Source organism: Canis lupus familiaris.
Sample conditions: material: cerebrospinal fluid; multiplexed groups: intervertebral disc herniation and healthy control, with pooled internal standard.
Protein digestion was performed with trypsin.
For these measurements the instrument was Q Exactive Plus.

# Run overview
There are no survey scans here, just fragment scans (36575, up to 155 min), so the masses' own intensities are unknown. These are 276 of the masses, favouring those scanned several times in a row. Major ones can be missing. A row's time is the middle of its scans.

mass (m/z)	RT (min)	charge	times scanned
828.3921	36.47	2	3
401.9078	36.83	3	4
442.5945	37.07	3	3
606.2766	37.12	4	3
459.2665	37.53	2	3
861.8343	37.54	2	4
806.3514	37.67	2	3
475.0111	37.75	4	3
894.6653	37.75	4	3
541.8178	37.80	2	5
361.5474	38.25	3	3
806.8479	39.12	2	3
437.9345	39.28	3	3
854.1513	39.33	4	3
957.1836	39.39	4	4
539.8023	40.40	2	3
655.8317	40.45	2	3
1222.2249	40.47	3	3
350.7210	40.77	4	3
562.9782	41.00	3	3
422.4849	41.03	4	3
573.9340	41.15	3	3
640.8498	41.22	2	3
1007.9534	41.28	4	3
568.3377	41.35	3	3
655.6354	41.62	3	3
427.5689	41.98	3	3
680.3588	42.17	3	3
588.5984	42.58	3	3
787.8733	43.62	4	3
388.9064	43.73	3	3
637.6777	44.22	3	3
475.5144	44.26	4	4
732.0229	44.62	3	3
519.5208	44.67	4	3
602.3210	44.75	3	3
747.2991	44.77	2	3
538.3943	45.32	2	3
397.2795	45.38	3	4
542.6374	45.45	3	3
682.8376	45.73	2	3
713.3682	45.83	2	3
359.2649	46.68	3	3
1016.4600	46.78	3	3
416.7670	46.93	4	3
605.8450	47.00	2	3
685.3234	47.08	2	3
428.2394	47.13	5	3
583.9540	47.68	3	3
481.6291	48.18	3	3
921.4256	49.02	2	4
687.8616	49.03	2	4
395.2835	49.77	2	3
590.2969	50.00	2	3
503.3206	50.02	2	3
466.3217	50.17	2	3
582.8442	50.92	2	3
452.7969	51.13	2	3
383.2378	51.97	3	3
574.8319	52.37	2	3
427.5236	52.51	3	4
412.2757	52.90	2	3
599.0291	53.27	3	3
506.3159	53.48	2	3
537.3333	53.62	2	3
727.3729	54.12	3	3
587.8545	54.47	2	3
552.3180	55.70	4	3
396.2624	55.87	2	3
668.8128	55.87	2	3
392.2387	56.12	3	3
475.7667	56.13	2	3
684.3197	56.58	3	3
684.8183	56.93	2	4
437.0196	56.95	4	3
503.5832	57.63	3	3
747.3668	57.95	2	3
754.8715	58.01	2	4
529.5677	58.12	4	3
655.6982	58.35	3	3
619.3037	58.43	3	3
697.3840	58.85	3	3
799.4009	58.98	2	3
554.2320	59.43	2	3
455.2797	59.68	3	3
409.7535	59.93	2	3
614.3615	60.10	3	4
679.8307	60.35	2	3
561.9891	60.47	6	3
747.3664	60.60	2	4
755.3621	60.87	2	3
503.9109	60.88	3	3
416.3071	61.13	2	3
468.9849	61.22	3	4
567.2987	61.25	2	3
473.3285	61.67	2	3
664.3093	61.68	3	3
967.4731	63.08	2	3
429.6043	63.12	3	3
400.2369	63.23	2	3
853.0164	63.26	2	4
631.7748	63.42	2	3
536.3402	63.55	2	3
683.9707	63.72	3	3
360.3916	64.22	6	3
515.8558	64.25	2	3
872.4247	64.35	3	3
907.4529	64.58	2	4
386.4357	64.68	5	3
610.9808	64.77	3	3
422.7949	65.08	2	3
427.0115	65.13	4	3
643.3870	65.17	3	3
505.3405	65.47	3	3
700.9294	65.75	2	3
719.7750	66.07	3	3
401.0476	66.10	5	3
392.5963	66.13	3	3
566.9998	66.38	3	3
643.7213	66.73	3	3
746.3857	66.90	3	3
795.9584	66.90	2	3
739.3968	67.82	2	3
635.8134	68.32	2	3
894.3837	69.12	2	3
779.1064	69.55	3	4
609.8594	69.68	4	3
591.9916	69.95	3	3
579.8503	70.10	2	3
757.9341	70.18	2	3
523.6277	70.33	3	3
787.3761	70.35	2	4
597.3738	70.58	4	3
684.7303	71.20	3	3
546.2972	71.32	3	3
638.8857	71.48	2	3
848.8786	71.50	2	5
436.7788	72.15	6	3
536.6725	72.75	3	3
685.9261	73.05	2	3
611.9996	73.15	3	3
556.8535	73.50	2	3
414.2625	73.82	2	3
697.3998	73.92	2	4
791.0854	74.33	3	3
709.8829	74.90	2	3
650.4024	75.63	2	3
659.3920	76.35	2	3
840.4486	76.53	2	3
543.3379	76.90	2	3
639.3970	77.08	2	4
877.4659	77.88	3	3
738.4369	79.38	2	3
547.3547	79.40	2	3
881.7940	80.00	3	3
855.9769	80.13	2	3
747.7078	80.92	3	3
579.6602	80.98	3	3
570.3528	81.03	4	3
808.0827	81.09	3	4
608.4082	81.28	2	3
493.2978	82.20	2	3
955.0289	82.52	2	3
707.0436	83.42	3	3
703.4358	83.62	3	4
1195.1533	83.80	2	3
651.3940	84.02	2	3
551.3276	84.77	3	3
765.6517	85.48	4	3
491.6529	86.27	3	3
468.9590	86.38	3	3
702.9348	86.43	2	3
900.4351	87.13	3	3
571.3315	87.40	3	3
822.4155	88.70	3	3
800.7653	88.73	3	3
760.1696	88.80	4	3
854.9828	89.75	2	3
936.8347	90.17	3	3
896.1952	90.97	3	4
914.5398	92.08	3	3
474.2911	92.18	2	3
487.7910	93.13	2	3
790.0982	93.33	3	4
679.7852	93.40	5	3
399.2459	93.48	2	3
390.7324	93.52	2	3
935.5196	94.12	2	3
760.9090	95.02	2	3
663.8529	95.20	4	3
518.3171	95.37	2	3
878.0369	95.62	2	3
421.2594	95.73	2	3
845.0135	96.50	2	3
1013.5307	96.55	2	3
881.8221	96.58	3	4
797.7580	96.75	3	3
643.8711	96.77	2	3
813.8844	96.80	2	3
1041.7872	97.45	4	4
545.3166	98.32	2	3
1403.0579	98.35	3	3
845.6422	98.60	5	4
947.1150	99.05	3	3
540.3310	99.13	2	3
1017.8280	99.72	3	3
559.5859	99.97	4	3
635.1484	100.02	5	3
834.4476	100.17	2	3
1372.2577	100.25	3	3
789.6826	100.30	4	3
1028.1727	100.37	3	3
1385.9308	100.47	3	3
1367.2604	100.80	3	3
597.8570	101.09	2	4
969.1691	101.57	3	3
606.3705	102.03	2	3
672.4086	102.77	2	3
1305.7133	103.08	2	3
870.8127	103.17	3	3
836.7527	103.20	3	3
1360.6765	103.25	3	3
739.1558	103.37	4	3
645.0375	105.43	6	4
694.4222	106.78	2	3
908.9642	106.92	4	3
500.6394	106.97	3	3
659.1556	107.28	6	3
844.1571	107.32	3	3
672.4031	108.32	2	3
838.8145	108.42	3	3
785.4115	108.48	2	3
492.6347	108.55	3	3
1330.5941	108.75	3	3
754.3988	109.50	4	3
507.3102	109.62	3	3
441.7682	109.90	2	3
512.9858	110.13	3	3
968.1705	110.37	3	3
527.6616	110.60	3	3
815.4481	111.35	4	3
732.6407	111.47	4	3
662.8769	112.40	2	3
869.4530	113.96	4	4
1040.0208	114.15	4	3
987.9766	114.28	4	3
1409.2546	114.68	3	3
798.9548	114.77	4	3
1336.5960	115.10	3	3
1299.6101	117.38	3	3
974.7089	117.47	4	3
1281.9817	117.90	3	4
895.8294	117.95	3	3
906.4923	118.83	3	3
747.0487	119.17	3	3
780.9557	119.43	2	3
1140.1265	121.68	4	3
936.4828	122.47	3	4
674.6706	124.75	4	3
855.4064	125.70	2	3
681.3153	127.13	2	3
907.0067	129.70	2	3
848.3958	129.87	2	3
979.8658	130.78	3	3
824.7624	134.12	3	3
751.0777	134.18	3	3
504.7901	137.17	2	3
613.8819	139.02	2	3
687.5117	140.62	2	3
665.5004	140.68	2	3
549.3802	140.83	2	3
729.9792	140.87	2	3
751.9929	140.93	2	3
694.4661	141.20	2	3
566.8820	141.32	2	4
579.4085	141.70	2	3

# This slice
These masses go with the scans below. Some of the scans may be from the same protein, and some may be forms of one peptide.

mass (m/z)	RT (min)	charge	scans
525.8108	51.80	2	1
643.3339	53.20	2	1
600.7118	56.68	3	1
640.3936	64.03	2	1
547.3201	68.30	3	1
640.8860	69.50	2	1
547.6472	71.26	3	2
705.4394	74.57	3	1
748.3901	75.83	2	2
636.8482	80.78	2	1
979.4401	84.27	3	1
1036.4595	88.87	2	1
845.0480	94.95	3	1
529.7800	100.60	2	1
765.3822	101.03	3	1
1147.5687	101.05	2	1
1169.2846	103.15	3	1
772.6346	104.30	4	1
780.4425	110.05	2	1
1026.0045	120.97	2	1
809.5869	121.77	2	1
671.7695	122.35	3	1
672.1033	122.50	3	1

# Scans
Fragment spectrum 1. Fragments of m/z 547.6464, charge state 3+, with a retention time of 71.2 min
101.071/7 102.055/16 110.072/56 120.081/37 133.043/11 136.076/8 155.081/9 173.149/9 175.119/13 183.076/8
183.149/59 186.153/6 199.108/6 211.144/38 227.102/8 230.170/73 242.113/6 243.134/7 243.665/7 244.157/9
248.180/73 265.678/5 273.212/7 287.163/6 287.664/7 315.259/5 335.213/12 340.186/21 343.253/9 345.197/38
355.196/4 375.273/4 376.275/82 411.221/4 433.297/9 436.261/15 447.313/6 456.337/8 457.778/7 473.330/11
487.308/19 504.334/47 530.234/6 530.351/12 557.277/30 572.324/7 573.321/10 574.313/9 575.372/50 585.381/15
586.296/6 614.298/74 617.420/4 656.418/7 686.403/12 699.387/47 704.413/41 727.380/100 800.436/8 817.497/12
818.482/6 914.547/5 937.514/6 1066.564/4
Fragment matches:
m/z 101.071: Q immonium
m/z 102.055: E immonium
m/z 183.149: int. LP-CO
m/z 211.144: int. LP
m/z 230.170: cleaved tag
m/z 243.134: int. LE
m/z 244.157: y2-NH3^2
m/z 340.186: int. PLE
m/z 345.197: b1
m/z 376.275: y1
m/z 411.221: int. PLEA
m/z 457.778: y6^2
m/z 487.308: y2-NH3
m/z 504.334: y2
m/z 557.277: b3
m/z 575.372: y3
m/z 614.298: b4
m/z 686.403: y4-H2O
m/z 699.387: a5
m/z 704.413: y4
m/z 727.380: b5
m/z 817.497: y5
m/z 914.547: y6
m/z 937.514: b7
m/z 1066.564: b8
Sequence: [TMT6plex]-DPN[Deamidated]GLPLEAQK[TMT6plex]
Match probability: 98%
Runners-up: none close
Source protein: Plasma retinol-binding protein (RBP4, A0A8P0T552)

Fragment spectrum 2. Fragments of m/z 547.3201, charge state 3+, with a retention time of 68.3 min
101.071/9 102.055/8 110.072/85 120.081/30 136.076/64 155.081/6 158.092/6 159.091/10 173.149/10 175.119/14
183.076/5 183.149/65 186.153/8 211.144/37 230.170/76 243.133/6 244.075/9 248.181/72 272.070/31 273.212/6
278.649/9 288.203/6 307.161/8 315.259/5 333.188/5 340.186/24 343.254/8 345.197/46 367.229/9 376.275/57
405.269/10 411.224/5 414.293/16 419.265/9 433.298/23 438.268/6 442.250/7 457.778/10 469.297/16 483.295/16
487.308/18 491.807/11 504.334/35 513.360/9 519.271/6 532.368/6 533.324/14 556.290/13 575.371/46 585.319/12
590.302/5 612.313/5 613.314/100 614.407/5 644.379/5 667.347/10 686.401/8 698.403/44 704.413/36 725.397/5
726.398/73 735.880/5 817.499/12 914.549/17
Relative to scan 1, this peptide measures about 0.98 Da lighter. Recurring here: that scan's b1, y1, y2, y3, y4, y5, y6 and y6^2. Moved by the same mass: scan 1's b3 to 556.290, b4 to 613.314, b5 to 726.398.
Fragment matches:
m/z 101.071: Q immonium
m/z 102.055: E immonium
m/z 230.170: cleaved tag
m/z 340.186: int. PLE
m/z 345.197: b1
m/z 376.275: y1
m/z 411.224: int. PLEA
m/z 442.250: b2
m/z 457.778: y6^2
m/z 487.308: y2-NH3
m/z 504.334: y2
m/z 556.290: b3
m/z 575.371: y3
m/z 585.319: a4
m/z 613.314: b4
m/z 686.401: y4-H2O
m/z 698.403: a5
m/z 704.413: y4
m/z 726.398: b5
m/z 817.499: y5
m/z 914.549: y6
Sequence: [TMT6plex]-DPNGLPLEAQK[TMT6plex]
Match probability: 99%
Runners-up: none close
Source protein: Plasma retinol-binding protein (RBP4, A0A8P0T552)

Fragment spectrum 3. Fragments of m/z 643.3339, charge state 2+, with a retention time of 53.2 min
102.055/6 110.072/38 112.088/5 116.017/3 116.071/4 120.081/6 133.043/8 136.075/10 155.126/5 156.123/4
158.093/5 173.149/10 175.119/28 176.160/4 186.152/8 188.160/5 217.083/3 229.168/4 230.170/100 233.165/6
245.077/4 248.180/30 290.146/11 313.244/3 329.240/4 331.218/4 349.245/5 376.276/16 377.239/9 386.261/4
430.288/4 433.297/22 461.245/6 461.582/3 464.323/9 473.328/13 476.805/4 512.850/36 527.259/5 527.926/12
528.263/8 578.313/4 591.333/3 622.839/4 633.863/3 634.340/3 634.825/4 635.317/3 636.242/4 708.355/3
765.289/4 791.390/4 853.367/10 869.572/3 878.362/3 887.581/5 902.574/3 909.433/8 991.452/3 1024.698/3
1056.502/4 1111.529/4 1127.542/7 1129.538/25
Fragment matches:
m/z 120.081: F immonium
m/z 133.043: C(cam) immonium
m/z 230.170: cleaved tag
m/z 349.245: a1
m/z 376.276: y1
m/z 377.239: b1
m/z 433.297: y2
m/z 578.313: b3
m/z 634.825: parent-NH3^2
m/z 708.355: y4
m/z 853.367: b5
m/z 909.433: y6
Sequence: [TMT6plex]-FSNC[Carbamidomethyl]N[Deamidated]GK[TMT6plex]
Match probability: 95%
Runners-up: none close
Source protein: Cadherin-2 (CDH2, A0A8C0SNQ2)

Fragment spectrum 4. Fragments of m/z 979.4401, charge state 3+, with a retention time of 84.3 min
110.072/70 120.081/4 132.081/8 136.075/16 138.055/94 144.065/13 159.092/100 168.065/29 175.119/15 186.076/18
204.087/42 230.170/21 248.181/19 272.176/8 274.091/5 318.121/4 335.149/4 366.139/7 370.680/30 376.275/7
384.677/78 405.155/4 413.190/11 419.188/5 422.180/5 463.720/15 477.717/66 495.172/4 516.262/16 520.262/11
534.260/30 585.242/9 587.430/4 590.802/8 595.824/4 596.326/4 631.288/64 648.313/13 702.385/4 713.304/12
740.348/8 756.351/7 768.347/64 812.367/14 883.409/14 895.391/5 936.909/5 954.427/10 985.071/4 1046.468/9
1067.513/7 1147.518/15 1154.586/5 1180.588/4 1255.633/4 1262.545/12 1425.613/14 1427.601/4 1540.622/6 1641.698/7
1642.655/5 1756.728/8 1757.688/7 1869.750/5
Fragment matches:
m/z 110.072: H immonium
m/z 136.075: Y immonium
m/z 159.092: W immonium
m/z 175.119: y1
m/z 230.170: cleaved tag
m/z 318.121: y2-NH3
m/z 335.149: y2
m/z 384.677: b5^2
m/z 405.155: y3-NH3
m/z 422.180: y3
m/z 477.717: b6^2
m/z 495.172: int. DTDY
m/z 516.262: b3
m/z 534.260: b7^2
m/z 585.242: y4
m/z 590.802: b8^2
m/z 631.288: b4
m/z 648.313: b9^2
m/z 713.304: y5
m/z 740.348: a5
m/z 756.351: b11^2
m/z 768.347: b5
m/z 812.367: y6
m/z 883.409: y7
m/z 895.391: b13^2
m/z 936.909: b14-H2O^2
m/z 954.427: b6
m/z 1046.468: y8
m/z 1067.513: b7
m/z 1147.518: y9
m/z 1180.588: b8
m/z 1262.545: y10
m/z 1425.613: y11
m/z 1540.622: y12
m/z 1641.698: y13
m/z 1756.728: y14
Sequence: [TMT6plex]-GNDDHWIIDTDYDTYAVQYSC[Carbamidomethyl]R
Match probability: 99%
Runners-up: none close
Source protein: Plasma retinol-binding protein (RBP4, A0A8P0T552)

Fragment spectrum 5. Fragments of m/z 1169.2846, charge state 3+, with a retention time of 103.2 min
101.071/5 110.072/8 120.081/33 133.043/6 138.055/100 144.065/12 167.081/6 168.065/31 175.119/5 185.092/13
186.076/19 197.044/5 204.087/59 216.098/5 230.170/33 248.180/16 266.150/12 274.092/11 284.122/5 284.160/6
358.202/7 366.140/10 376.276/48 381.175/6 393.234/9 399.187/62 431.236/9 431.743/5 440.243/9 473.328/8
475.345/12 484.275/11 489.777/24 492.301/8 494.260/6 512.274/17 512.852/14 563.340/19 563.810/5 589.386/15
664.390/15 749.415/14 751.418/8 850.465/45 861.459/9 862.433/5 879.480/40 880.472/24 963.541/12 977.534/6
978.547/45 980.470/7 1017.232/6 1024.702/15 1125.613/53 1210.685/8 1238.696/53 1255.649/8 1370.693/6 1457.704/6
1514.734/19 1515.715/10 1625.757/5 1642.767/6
Fragment matches: none
Sequence: none found
Several fragments fit a peptide of similar m/z: [TMT6plex]-YVATSQVFLPSVDIIQGSDEYITC[Carbamidomethyl]NVK[TMT6plex] (3+, m/z 1168.95): y1 376.276, y2 475.345, b2 492.301, b3 563.340, y3 589.386, b4 664.390, y4 749.415, b5 751.418, y5 850.465, b6 879.480, b7 978.547, b8 1125.613, b9 1238.696, y8 1255.649, y11 1514.734

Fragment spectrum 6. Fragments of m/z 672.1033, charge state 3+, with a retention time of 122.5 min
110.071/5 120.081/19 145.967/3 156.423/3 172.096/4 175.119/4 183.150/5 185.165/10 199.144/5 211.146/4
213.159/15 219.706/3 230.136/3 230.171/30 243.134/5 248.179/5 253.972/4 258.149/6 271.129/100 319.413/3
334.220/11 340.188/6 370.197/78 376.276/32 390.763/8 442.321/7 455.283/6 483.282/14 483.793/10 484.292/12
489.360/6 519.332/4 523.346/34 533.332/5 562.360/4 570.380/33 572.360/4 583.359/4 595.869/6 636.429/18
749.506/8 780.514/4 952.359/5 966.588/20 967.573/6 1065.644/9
Fragment matches:
m/z 120.081: F immonium
m/z 230.171: cleaved tag
m/z 340.188: int. PLE
m/z 376.276: y1
m/z 442.321: b2
m/z 523.346: y2
m/z 570.380: b3
m/z 636.429: y3
m/z 749.506: y4
m/z 780.514: b5
m/z 966.588: b7
m/z 1065.644: b8
Sequence: [TMT6plex]-VLQPLEGVVVLIFK[TMT6plex] as its M+2 isotope
Match probability: 99%
Runners-up: none close
Source protein: CD166 antigen (ALCAM, A0A8C0T4H7)

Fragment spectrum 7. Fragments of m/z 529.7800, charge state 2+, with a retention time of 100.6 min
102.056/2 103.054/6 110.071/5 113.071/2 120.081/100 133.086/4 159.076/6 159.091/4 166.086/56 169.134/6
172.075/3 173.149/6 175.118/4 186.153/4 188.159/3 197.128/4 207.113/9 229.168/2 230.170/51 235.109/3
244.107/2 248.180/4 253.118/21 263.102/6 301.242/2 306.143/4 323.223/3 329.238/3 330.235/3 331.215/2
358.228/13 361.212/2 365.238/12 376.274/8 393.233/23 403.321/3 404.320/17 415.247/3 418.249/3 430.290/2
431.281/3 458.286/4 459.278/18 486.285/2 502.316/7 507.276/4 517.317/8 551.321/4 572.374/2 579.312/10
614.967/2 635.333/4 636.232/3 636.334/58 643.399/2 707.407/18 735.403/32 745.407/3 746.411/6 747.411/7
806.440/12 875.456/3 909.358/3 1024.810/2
Fragment matches:
m/z 120.081: F immonium
m/z 159.076: int. AS
m/z 159.091: W immonium
m/z 166.086: y1
m/z 230.170: cleaved tag
m/z 235.109: y2-H2O
m/z 244.107: int. WG
m/z 253.118: y2
m/z 306.143: y3-H2O
m/z 365.238: a1
m/z 393.233: b1
m/z 551.321: a2
m/z 579.312: b2
m/z 636.334: b3
m/z 707.407: a4
m/z 735.403: b4
m/z 806.440: b5
m/z 875.456: b6-H2O
Sequence: [TMT6plex]-YWGVASF
Match probability: 98%
Runners-up: none close
Source protein: Plasma retinol-binding protein (RBP4, A0A8P0T552)

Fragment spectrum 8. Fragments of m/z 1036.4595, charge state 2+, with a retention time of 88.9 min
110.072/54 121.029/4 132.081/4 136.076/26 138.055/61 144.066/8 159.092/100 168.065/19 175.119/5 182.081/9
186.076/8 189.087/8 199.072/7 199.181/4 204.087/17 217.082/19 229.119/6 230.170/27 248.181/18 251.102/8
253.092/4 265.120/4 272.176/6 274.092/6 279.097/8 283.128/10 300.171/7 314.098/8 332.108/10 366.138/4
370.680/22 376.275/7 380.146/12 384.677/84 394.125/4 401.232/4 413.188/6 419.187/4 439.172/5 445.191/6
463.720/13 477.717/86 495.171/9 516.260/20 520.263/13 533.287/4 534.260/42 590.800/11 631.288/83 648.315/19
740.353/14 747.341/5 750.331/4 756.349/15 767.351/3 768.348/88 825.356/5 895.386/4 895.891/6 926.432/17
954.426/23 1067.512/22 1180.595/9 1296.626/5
Against scan 4, this peptide measures about 864.39 Da lighter. The peaks in common include scan 4's b6, b7, b7^2, b8, b8^2, b9^2, b11^2 and b13^2. Moved by the same mass: scan 4's y9 to 283.128 (y2 here).
Fragment matches:
m/z 110.072: H immonium
m/z 136.076: Y immonium
m/z 159.092: W immonium
m/z 182.081: y1
m/z 189.087: int. DT-CO
m/z 199.072: int. DT-H2O
m/z 217.082: int. DT
m/z 229.119: int. ID
m/z 230.170: cleaved tag
m/z 251.102: int. DY-CO
m/z 253.092: int. DH
m/z 265.120: y2-H2O
m/z 272.176: int. WI-CO
m/z 279.097: int. DY
m/z 283.128: y2
m/z 300.171: int. WI
m/z 314.098: int. DTD-H2O
m/z 332.108: int. DTD
m/z 380.146: y3-H2O
m/z 394.125: int. DYD
m/z 401.232: b2
m/z 439.172: int. DHW
m/z 445.191: int. IDTD
m/z 495.171: int. DTDY
m/z 516.260: b3
m/z 534.260: b7^2
m/z 590.800: b8^2
m/z 631.288: b4
m/z 648.315: b9^2
m/z 740.353: a5
m/z 747.341: b11-H2O^2
m/z 750.331: b5-H2O
m/z 756.349: b11^2
m/z 768.348: b5
m/z 895.386: b13^2
m/z 895.891: b13^2 iso1
m/z 926.432: a6
m/z 954.426: b6
m/z 1067.512: b7
m/z 1180.595: b8
Sequence: [TMT6plex]-GNDDHWIIDTDYDTY
Match probability: 99%
Runners-up: none close
Source protein: Plasma retinol-binding protein (RBP4, A0A8P0T552)

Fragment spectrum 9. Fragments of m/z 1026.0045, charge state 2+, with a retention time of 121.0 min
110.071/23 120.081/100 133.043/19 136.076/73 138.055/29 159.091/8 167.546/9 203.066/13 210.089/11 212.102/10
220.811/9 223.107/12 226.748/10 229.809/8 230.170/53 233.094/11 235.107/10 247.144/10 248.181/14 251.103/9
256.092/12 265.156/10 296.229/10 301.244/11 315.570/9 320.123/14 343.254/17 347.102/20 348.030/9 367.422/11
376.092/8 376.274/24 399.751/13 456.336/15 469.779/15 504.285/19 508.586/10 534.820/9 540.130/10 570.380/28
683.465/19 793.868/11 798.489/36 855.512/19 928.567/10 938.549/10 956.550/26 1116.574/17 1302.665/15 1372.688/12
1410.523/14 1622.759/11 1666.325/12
Fragment matches:
m/z 120.081: F immonium
m/z 133.043: C(cam) immonium
m/z 136.076: Y immonium
m/z 203.066: int. DS
m/z 223.107: int. SY-CO
m/z 230.170: cleaved tag
m/z 235.107: int. SF
m/z 247.144: y2-H2O
m/z 251.103: int. SY
m/z 265.156: y2
m/z 343.254: b1
m/z 347.102: int. C[Carbamidomethyl]AD
m/z 456.336: b2
m/z 570.380: b3
m/z 683.465: b4
m/z 798.489: b5
m/z 855.512: b6
m/z 928.567: a7
m/z 938.549: b7-H2O
m/z 956.550: b7
m/z 1116.574: b8
m/z 1302.665: b10
m/z 1622.759: b13-NH3
Sequence: [TMT6plex]-LLNLDGTC[Carbamidomethyl]ADSYSFVF
Match probability: 99%
Runners-up: none close
Source protein: Plasma retinol-binding protein (RBP4, A0A8P0T552)

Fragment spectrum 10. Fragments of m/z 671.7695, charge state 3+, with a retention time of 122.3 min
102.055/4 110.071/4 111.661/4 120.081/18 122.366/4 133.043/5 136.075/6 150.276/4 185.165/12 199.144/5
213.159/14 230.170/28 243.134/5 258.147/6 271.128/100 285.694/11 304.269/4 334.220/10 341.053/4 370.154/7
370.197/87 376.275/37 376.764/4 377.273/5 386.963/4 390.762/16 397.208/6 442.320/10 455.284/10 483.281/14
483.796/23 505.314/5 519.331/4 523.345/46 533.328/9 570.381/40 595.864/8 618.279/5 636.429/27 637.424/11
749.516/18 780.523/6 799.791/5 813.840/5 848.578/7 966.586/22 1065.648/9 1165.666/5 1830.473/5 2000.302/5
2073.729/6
Fragment matches:
m/z 102.055: E immonium
m/z 120.081: F immonium
m/z 230.170: cleaved tag
m/z 376.275: y1
m/z 397.208: int. PLEG
m/z 442.320: b2
m/z 523.345: y2
m/z 570.381: b3
m/z 636.429: y3
m/z 749.516: y4
m/z 780.523: b5
m/z 848.578: y5
m/z 966.586: b7
m/z 1065.648: b8
Sequence: [TMT6plex]-VLQPLEGVVVLIFK[TMT6plex] as its M+1 isotope
Match probability: 99%
Runners-up: none close
Source protein: CD166 antigen (ALCAM, A0A8C0T4H7)

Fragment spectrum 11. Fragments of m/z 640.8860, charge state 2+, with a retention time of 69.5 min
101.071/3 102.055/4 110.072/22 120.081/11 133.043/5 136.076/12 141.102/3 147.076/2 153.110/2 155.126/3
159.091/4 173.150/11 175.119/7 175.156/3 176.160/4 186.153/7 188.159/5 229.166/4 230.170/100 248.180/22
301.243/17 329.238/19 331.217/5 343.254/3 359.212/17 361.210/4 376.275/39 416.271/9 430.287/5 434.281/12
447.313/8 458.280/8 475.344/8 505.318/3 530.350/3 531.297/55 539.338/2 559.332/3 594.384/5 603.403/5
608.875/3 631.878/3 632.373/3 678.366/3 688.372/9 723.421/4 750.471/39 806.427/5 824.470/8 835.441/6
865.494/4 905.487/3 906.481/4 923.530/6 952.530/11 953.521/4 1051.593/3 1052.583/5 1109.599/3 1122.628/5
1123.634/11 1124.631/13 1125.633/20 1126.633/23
Fragment matches:
m/z 101.071: Q immonium
m/z 120.081: F immonium
m/z 230.170: cleaved tag
m/z 301.243: a1
m/z 329.238: b1
m/z 376.275: y1
m/z 416.271: b2
m/z 475.344: y2
m/z 531.297: b3
m/z 603.403: y3
m/z 631.878: parent-H2O^2
m/z 632.373: parent-NH3^2
m/z 678.366: b4
m/z 750.471: y4
m/z 806.427: b5
m/z 865.494: y5
m/z 905.487: b6
m/z 952.530: y6
Sequence: [TMT6plex]-VSN[Deamidated]FQVK[TMT6plex]
Match probability: 99%
Runners-up: none close
Source protein: Plasma retinol-binding protein (RBP4, A0A8P0T552)

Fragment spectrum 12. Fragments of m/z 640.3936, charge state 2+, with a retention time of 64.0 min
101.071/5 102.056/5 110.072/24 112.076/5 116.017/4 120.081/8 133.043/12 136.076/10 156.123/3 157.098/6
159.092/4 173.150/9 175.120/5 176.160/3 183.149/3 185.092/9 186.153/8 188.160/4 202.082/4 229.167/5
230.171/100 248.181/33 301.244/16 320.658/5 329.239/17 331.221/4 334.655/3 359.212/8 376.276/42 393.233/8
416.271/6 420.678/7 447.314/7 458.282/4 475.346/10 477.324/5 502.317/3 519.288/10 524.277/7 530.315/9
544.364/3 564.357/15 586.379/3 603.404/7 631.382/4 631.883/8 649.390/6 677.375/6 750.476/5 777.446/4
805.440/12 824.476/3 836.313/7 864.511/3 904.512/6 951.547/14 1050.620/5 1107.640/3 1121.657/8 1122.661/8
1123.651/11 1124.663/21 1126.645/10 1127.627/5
Against scan 11, the neutral mass is about 0.98 Da lighter. The peaks in common include scan 11's b1, b2, y1, y2, y3 and y4. Shifted by that mass: scan 11's b3 to 530.315, b5 to 805.440, b6 to 904.512, y5 to 864.511, y6 to 951.547.
Fragment matches:
m/z 101.071: Q immonium
m/z 120.081: F immonium
m/z 230.171: cleaved tag
m/z 301.244: a1
m/z 329.239: b1
m/z 376.276: y1
m/z 416.271: b2
m/z 475.346: y2
m/z 502.317: a3
m/z 530.315: b3
m/z 586.379: y3-NH3
m/z 603.404: y3
m/z 631.382: parent-H2O^2
m/z 631.883: parent-NH3^2
m/z 750.476: y4
m/z 777.446: a5
m/z 805.440: b5
m/z 864.511: y5
m/z 904.512: b6
m/z 951.547: y6
Sequence: [TMT6plex]-VSNFQVK[TMT6plex]
Match probability: 99%
Runners-up: none close
Source protein: Plasma retinol-binding protein (RBP4, A0A8P0T552)

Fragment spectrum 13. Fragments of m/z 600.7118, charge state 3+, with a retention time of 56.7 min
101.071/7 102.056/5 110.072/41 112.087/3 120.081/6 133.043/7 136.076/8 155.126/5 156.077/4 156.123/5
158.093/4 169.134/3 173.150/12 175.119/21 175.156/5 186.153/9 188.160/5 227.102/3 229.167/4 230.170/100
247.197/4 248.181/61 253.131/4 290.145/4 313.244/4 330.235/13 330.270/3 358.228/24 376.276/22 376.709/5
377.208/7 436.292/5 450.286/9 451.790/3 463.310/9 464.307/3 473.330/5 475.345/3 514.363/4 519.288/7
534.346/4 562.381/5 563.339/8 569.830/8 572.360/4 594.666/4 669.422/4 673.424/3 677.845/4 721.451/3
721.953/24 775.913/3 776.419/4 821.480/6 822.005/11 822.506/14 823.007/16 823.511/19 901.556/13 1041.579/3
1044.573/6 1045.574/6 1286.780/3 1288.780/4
Fragment matches:
m/z 101.071: Q immonium
m/z 102.056: E immonium
m/z 230.170: cleaved tag
m/z 330.235: a1
m/z 358.228: b1
m/z 376.276: y1
m/z 450.286: b4^2
m/z 463.310: y2
m/z 562.381: y3
m/z 563.339: b6^2
m/z 669.422: b8^2
m/z 673.424: y8^2
m/z 721.953: y9^2
m/z 901.556: y6
Sequence: [TMT6plex]-QPSK[TMT6plex]PEIVSK[TMT6plex]
Match probability: 99%
Runners-up: none close
Source protein: CD166 antigen (ALCAM, A0A8C0T4H7)

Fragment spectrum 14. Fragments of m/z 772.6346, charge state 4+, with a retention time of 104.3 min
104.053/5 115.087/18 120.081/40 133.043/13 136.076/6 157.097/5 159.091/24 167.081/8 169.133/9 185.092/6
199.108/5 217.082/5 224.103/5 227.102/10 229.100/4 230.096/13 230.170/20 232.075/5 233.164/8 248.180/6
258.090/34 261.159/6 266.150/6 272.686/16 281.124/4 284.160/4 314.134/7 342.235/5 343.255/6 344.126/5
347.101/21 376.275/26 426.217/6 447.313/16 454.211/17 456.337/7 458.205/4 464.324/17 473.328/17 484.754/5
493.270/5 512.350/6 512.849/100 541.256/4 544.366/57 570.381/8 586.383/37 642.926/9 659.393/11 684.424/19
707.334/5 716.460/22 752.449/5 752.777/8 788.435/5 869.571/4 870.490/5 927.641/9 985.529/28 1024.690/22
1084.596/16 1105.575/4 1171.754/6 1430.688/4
Fragment matches:
m/z 104.053: M immonium
m/z 120.081: F immonium
m/z 133.043: C(cam) immonium
m/z 159.091: W immonium
m/z 230.170: cleaved tag
m/z 272.686: y3^2
m/z 343.255: b1
m/z 347.101: int. C[Carbamidomethyl]AD
m/z 376.275: y1
m/z 447.313: y2
m/z 456.337: b2
m/z 544.366: y3
m/z 570.381: b3
m/z 659.393: y4
m/z 684.424: b4
m/z 788.435: y5
m/z 985.529: b6
m/z 1084.596: b7
m/z 1430.688: b10
Sequence: [TMT6plex]-LLNNWDVC[Carbamidomethyl]ADM[Oxidation]VGTFTDTEDPAK[TMT6plex] as its M+1 isotope
Match probability: 90%
Runners-up: none close
Source protein: Plasma retinol-binding protein (RBP4, A0A8P0T552)

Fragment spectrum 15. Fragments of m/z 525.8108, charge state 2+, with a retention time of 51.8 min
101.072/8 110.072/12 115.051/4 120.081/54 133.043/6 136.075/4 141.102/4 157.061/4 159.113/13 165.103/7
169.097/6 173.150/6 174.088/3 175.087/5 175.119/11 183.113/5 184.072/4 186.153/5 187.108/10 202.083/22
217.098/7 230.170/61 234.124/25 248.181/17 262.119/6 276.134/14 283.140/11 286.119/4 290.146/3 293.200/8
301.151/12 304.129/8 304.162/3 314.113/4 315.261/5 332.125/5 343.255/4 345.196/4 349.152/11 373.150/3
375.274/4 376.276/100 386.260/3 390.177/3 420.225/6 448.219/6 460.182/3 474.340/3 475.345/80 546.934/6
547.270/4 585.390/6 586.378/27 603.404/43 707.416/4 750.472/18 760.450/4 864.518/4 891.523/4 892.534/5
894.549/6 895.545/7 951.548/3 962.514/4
Compared with scan 12, the neutral mass is about 229.17 Da lighter. Recurring here: that scan's y1, y2, y3, y4, y5 and y6. Moved by the same mass: that scan's b2 to 187.108, b3 to 301.151.
Fragment matches:
m/z 101.072: Q immonium
m/z 120.081: F immonium
m/z 159.113: a2
m/z 169.097: b2-H2O
m/z 174.088: int. SN-CO
m/z 184.072: int. SN-H2O
m/z 187.108: b2
m/z 202.083: int. SN
m/z 230.170: cleaved tag
m/z 234.124: int. NF-CO
m/z 262.119: int. NF
m/z 276.134: int. FQ
m/z 283.140: b3-H2O
m/z 301.151: b3
m/z 349.152: int. SNF
m/z 376.276: y1
m/z 390.177: int. NFQ
m/z 420.225: a4
m/z 448.219: b4
m/z 475.345: y2
m/z 585.390: y3-H2O
m/z 586.378: y3-NH3
m/z 603.404: y3
m/z 750.472: y4
m/z 864.518: y5
m/z 951.548: y6
Sequence: VSNFQVK[TMT6plex]
Match probability: 99%
Runners-up: none close
Source protein: Plasma retinol-binding protein (RBP4, A0A8P0T552)

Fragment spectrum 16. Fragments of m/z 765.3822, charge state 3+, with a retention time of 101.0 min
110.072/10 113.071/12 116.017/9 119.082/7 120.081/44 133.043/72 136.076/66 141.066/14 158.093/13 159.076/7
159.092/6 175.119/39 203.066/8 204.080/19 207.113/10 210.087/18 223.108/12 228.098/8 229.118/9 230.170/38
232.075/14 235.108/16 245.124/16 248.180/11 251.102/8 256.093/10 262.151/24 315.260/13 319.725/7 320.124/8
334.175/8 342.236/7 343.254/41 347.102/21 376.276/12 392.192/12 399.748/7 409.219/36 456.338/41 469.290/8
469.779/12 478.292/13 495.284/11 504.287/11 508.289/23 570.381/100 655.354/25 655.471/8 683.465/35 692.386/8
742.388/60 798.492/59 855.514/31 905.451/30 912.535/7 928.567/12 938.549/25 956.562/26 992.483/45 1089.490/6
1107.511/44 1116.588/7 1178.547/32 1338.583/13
Against scan 9, this peptide measures about 243.13 Da heavier. The peaks in common include that scan's b1, b2, b3, b4, b5, b6, b7 and b8. Shifted by that mass: scan 9's y2 to 508.289 (y4 here).
Fragment matches:
m/z 120.081: F immonium
m/z 133.043: C(cam) immonium
m/z 136.076: Y immonium
m/z 141.066: int. GT-H2O
m/z 158.093: y1-NH3
m/z 159.076: int. GT
m/z 175.119: y1
m/z 203.066: int. DS
m/z 204.080: int. C[Carbamidomethyl]A-CO
m/z 207.113: int. SF-CO
m/z 223.108: int. SY-CO
m/z 229.118: int. LD
m/z 230.170: cleaved tag
m/z 232.075: int. C[Carbamidomethyl]A
m/z 235.108: int. SF
m/z 245.124: y2-NH3
m/z 251.102: int. SY
m/z 262.151: y2
m/z 315.260: a1
m/z 334.175: int. SFV
m/z 343.254: b1
m/z 347.102: int. C[Carbamidomethyl]AD
m/z 392.192: y3-NH3
m/z 409.219: y3
m/z 456.338: b2
m/z 508.289: y4
m/z 570.381: b3
m/z 655.354: y5
m/z 655.471: a4
m/z 683.465: b4
m/z 742.388: y6
m/z 798.492: b5
m/z 855.514: b6
m/z 905.451: y7
m/z 928.567: a7
m/z 938.549: b7-H2O
m/z 956.562: b7
m/z 992.483: y8
m/z 1089.490: y9-H2O
m/z 1107.511: y9
m/z 1116.588: b8
m/z 1178.547: y10
m/z 1338.583: y11
Sequence: [TMT6plex]-LLNLDGTC[Carbamidomethyl]ADSYSFVFSR
Match probability: 99%
Runners-up: none close
Source protein: Plasma retinol-binding protein (RBP4, A0A8P0T552)

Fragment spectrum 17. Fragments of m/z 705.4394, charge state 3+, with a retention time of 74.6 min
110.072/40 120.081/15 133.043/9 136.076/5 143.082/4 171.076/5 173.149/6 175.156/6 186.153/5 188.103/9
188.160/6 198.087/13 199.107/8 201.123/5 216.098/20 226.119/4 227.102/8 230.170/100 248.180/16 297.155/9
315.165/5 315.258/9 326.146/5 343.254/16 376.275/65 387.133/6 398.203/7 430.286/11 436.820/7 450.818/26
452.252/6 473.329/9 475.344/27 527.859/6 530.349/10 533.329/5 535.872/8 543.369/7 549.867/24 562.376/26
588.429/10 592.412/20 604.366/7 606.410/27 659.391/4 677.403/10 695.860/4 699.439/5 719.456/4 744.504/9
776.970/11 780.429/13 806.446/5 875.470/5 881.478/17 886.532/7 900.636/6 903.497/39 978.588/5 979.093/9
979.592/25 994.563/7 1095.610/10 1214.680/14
Fragment matches:
m/z 199.107: int. PT
m/z 201.123: int. SL
m/z 227.102: int. PE
m/z 230.170: cleaved tag
m/z 315.258: a1
m/z 343.254: b1
m/z 376.275: y1
m/z 430.286: b2
m/z 450.818: b4^2
m/z 452.252: y6^2
m/z 475.344: y2
m/z 543.369: b3
m/z 549.867: b6^2
m/z 562.376: y3
m/z 606.410: b7^2
m/z 659.391: y4-H2O
m/z 677.403: y4
m/z 699.439: parent-H2O^3
m/z 719.456: b9^2
m/z 776.970: b10^2
m/z 806.446: y5
m/z 886.532: y12^2
m/z 903.497: y6
m/z 1214.680: y9
Sequence: [TMT6plex]-LSLK[TMT6plex]PTLPEDSVK[TMT6plex]
Match probability: 99%
Runners-up: none close
Source protein: Cadherin-2 (CDH2, A0A8C0SNQ2)

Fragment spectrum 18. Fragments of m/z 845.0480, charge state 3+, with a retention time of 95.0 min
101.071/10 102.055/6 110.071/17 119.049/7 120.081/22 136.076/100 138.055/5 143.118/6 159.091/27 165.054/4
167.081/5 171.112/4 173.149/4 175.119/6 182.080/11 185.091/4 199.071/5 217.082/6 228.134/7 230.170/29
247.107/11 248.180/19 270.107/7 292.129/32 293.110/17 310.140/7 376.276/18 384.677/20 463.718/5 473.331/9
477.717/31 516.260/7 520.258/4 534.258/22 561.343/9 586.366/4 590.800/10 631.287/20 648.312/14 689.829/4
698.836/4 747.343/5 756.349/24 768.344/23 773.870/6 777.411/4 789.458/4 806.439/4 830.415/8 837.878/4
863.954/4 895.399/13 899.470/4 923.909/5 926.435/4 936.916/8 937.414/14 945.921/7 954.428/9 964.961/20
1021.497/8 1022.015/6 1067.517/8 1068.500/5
Relative to scan 4, this peptide measures about 403.18 Da lighter. Shared peaks include that scan's b6, b6^2, b7, b7^2, b8^2, b9^2, b11^2 and b13^2.
Fragment matches:
m/z 101.071: Q immonium
m/z 110.071: H immonium
m/z 136.076: Y immonium
m/z 143.118: int. AV-CO
m/z 159.091: W immonium
m/z 171.112: int. AV
m/z 182.080: y1
m/z 199.071: int. DT-H2O
m/z 217.082: int. DT
m/z 228.134: int. VQ
m/z 230.170: cleaved tag
m/z 292.129: y2-H2O
m/z 293.110: y2-NH3
m/z 310.140: y2
m/z 384.677: b5^2
m/z 477.717: b6^2
m/z 516.260: b3
m/z 534.258: b7^2
m/z 590.800: b8^2
m/z 631.287: b4
m/z 648.312: b9^2
m/z 689.829: b10-H2O^2
m/z 698.836: b10^2
m/z 747.343: b11-H2O^2
m/z 756.349: b11^2
m/z 768.344: b5
m/z 837.878: b12^2
m/z 895.399: b13^2
m/z 926.435: a6
m/z 936.916: b14-H2O^2
m/z 937.414: b14-H2O^2 iso1
m/z 945.921: b14^2
m/z 954.428: b6
m/z 1067.517: b7
Sequence: [TMT6plex]-GNDDHWIIDTDYDTYAVQY
Match probability: 99%
Runners-up: none close
Source protein: Plasma retinol-binding protein (RBP4, A0A8P0T552)

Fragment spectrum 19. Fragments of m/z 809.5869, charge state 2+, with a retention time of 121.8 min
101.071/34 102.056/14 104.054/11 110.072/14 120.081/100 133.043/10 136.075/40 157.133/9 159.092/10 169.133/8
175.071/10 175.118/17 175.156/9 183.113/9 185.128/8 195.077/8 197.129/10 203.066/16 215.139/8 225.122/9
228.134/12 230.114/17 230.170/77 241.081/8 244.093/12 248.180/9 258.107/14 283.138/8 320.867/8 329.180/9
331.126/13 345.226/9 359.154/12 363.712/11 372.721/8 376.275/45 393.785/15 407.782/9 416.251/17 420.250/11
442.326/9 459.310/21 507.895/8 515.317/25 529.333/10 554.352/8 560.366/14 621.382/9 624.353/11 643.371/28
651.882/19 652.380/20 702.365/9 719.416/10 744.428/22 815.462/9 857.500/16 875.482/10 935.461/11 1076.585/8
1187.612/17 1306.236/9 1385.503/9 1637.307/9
Fragment matches: none
Sequence: no peptide assigned

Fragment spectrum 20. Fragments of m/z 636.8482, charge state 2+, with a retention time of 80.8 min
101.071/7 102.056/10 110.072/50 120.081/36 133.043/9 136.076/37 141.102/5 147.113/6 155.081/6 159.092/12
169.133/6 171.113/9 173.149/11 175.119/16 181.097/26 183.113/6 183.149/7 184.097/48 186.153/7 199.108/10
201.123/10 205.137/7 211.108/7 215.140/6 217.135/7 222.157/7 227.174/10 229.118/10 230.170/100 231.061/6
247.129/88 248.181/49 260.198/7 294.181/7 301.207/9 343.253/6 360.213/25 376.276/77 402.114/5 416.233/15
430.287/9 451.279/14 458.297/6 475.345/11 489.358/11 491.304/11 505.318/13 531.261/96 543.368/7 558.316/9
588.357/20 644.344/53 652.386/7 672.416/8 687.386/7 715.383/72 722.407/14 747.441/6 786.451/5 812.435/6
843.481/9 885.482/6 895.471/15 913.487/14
Fragment matches: none
Sequence: no peptide assigned
Several fragments fit a peptide of similar m/z: [TMT6plex]-TVLENGPFVSC[Carbamidomethyl]VK[TMT6plex] (3+, m/z 636.69): y1 376.276, b2 430.287, y2 475.345, b3 543.368, b4 672.416, y4 722.407, b5 786.451, b6 843.481

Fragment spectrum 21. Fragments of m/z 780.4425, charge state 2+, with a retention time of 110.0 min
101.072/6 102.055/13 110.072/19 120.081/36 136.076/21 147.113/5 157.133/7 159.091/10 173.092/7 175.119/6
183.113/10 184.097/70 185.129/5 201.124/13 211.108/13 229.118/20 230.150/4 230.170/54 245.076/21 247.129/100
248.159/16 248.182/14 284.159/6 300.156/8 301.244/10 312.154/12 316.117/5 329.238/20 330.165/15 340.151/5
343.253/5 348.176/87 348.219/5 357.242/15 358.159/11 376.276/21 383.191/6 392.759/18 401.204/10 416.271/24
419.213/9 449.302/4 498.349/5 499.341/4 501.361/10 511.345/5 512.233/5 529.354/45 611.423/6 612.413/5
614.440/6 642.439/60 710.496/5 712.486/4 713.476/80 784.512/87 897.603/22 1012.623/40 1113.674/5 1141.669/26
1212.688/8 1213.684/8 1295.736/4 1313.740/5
Fragment matches: none
Sequence: unknown

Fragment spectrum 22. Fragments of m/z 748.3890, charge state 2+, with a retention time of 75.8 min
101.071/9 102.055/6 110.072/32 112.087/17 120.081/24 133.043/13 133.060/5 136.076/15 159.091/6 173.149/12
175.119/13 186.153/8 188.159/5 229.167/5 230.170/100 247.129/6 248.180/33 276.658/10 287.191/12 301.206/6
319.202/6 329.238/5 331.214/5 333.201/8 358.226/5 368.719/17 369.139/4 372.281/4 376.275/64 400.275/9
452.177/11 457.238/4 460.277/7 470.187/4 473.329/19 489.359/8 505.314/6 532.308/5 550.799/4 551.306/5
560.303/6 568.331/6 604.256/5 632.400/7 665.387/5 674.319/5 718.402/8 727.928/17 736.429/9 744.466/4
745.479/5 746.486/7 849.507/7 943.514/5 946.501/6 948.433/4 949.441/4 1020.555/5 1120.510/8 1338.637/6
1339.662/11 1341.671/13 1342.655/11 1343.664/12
Fragment matches: none
Sequence: unidentified

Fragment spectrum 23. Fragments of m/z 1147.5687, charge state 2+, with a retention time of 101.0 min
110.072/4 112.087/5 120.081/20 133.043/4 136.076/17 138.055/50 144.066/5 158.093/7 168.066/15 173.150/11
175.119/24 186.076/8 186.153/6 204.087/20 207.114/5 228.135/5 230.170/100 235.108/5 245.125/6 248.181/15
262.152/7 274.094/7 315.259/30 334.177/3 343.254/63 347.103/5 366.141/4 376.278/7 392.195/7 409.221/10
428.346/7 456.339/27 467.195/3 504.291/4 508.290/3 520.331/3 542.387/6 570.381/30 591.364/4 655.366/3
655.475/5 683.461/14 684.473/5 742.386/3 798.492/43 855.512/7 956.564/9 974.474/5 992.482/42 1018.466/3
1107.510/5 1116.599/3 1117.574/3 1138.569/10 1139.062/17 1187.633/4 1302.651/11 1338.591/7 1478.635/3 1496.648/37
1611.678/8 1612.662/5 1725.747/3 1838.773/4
Same neutral mass as scan 16, at another charge and at about the same time. Shared peaks include scan 16's y2, y3, y4, y5, y6, y8, y9 and y11.
Fragment matches:
m/z 112.087: R-NH3 immonium
m/z 120.081: F immonium
m/z 133.043: C(cam) immonium
m/z 136.076: Y immonium
m/z 158.093: y1-NH3
m/z 175.119: y1
m/z 207.114: int. SF-CO
m/z 228.135: int. LN
m/z 230.170: cleaved tag
m/z 235.108: int. SF
m/z 245.125: y2-NH3
m/z 262.152: y2
m/z 315.259: a1
m/z 334.177: int. SFV
m/z 343.254: b1
m/z 347.103: int. C[Carbamidomethyl]AD
m/z 392.195: y3-NH3
m/z 409.221: y3
m/z 428.346: a2
m/z 456.339: b2
m/z 508.290: y4
m/z 542.387: a3
m/z 570.381: b3
m/z 655.366: y5
m/z 655.475: a4
m/z 683.461: b4
m/z 742.386: y6
m/z 798.492: b5
m/z 855.512: b6
m/z 956.564: b7
m/z 974.474: y8-H2O
m/z 992.482: y8
m/z 1107.510: y9
m/z 1116.599: b8
m/z 1138.569: parent-H2O^2
m/z 1139.062: parent-NH3^2
m/z 1187.633: b9
m/z 1302.651: b10
m/z 1338.591: y11
m/z 1478.635: y13-H2O
m/z 1496.648: y13
m/z 1611.678: y14
Sequence: [TMT6plex]-LLNLDGTC[Carbamidomethyl]ADSYSFVFSR
Match probability: 99%
Runners-up: none close
Source protein: Plasma retinol-binding protein (RBP4, A0A8P0T552)

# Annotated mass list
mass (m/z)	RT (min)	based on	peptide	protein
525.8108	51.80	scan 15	VSNFQVK[TMT6plex]	RBP4
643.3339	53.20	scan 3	[TMT6plex]-FSNC[Carbamidomethyl]N[Deamidated]GK[TMT6plex]	CDH2
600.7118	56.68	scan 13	[TMT6plex]-QPSK[TMT6plex]PEIVSK[TMT6plex]	ALCAM
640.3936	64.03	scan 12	[TMT6plex]-VSNFQVK[TMT6plex]	RBP4
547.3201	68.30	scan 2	[TMT6plex]-DPNGLPLEAQK[TMT6plex]	RBP4
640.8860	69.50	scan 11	[TMT6plex]-VSN[Deamidated]FQVK[TMT6plex]	RBP4
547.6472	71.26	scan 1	[TMT6plex]-DPN[Deamidated]GLPLEAQK[TMT6plex]	RBP4
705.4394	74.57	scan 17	[TMT6plex]-LSLK[TMT6plex]PTLPEDSVK[TMT6plex]	CDH2
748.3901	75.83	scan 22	no label	-
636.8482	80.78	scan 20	no label	-
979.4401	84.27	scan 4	[TMT6plex]-GNDDHWIIDTDYDTYAVQYSC[Carbamidomethyl]R	RBP4
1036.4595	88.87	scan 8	[TMT6plex]-GNDDHWIIDTDYDTY	RBP4
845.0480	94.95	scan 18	[TMT6plex]-GNDDHWIIDTDYDTYAVQY	RBP4
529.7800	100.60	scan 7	[TMT6plex]-YWGVASF	RBP4
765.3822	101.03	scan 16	[TMT6plex]-LLNLDGTC[Carbamidomethyl]ADSYSFVFSR	RBP4
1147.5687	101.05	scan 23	[TMT6plex]-LLNLDGTC[Carbamidomethyl]ADSYSFVFSR	RBP4
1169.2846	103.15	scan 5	no label	-
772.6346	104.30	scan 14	[TMT6plex]-LLNNWDVC[Carbamidomethyl]ADM[Oxidation]VGTFTDTEDPAK[TMT6plex] as its M+1 isotope	RBP4
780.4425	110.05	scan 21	no label	-
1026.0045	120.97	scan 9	[TMT6plex]-LLNLDGTC[Carbamidomethyl]ADSYSFVF	RBP4
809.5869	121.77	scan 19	no label	-
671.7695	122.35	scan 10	[TMT6plex]-VLQPLEGVVVLIFK[TMT6plex] as its M+1 isotope	ALCAM
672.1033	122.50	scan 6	[TMT6plex]-VLQPLEGVVVLIFK[TMT6plex] as its M+2 isotope	ALCAM

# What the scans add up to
- Scans 1, 2, 4, 7, 8, 9, 11, 12, 14, 15, 16, 18 and 23: 9 peptides of Plasma retinol-binding protein (RBP4, A0A8P0T552). These scans cover residues 141-147, 198-220, 225-231 and 235-285 of its 318 residues.
- Scans 3 and 17: 2 peptides of Cadherin-2 (CDH2, A0A8C0SNQ2). These scans cover residues 60-66 and 121-133 of its 906 residues.
- Scans 6, 10 and 13: 2 peptides of CD166 antigen (ALCAM, A0A8C0T4H7). These scans cover residues 133-142 and 176-189 of its 583 residues.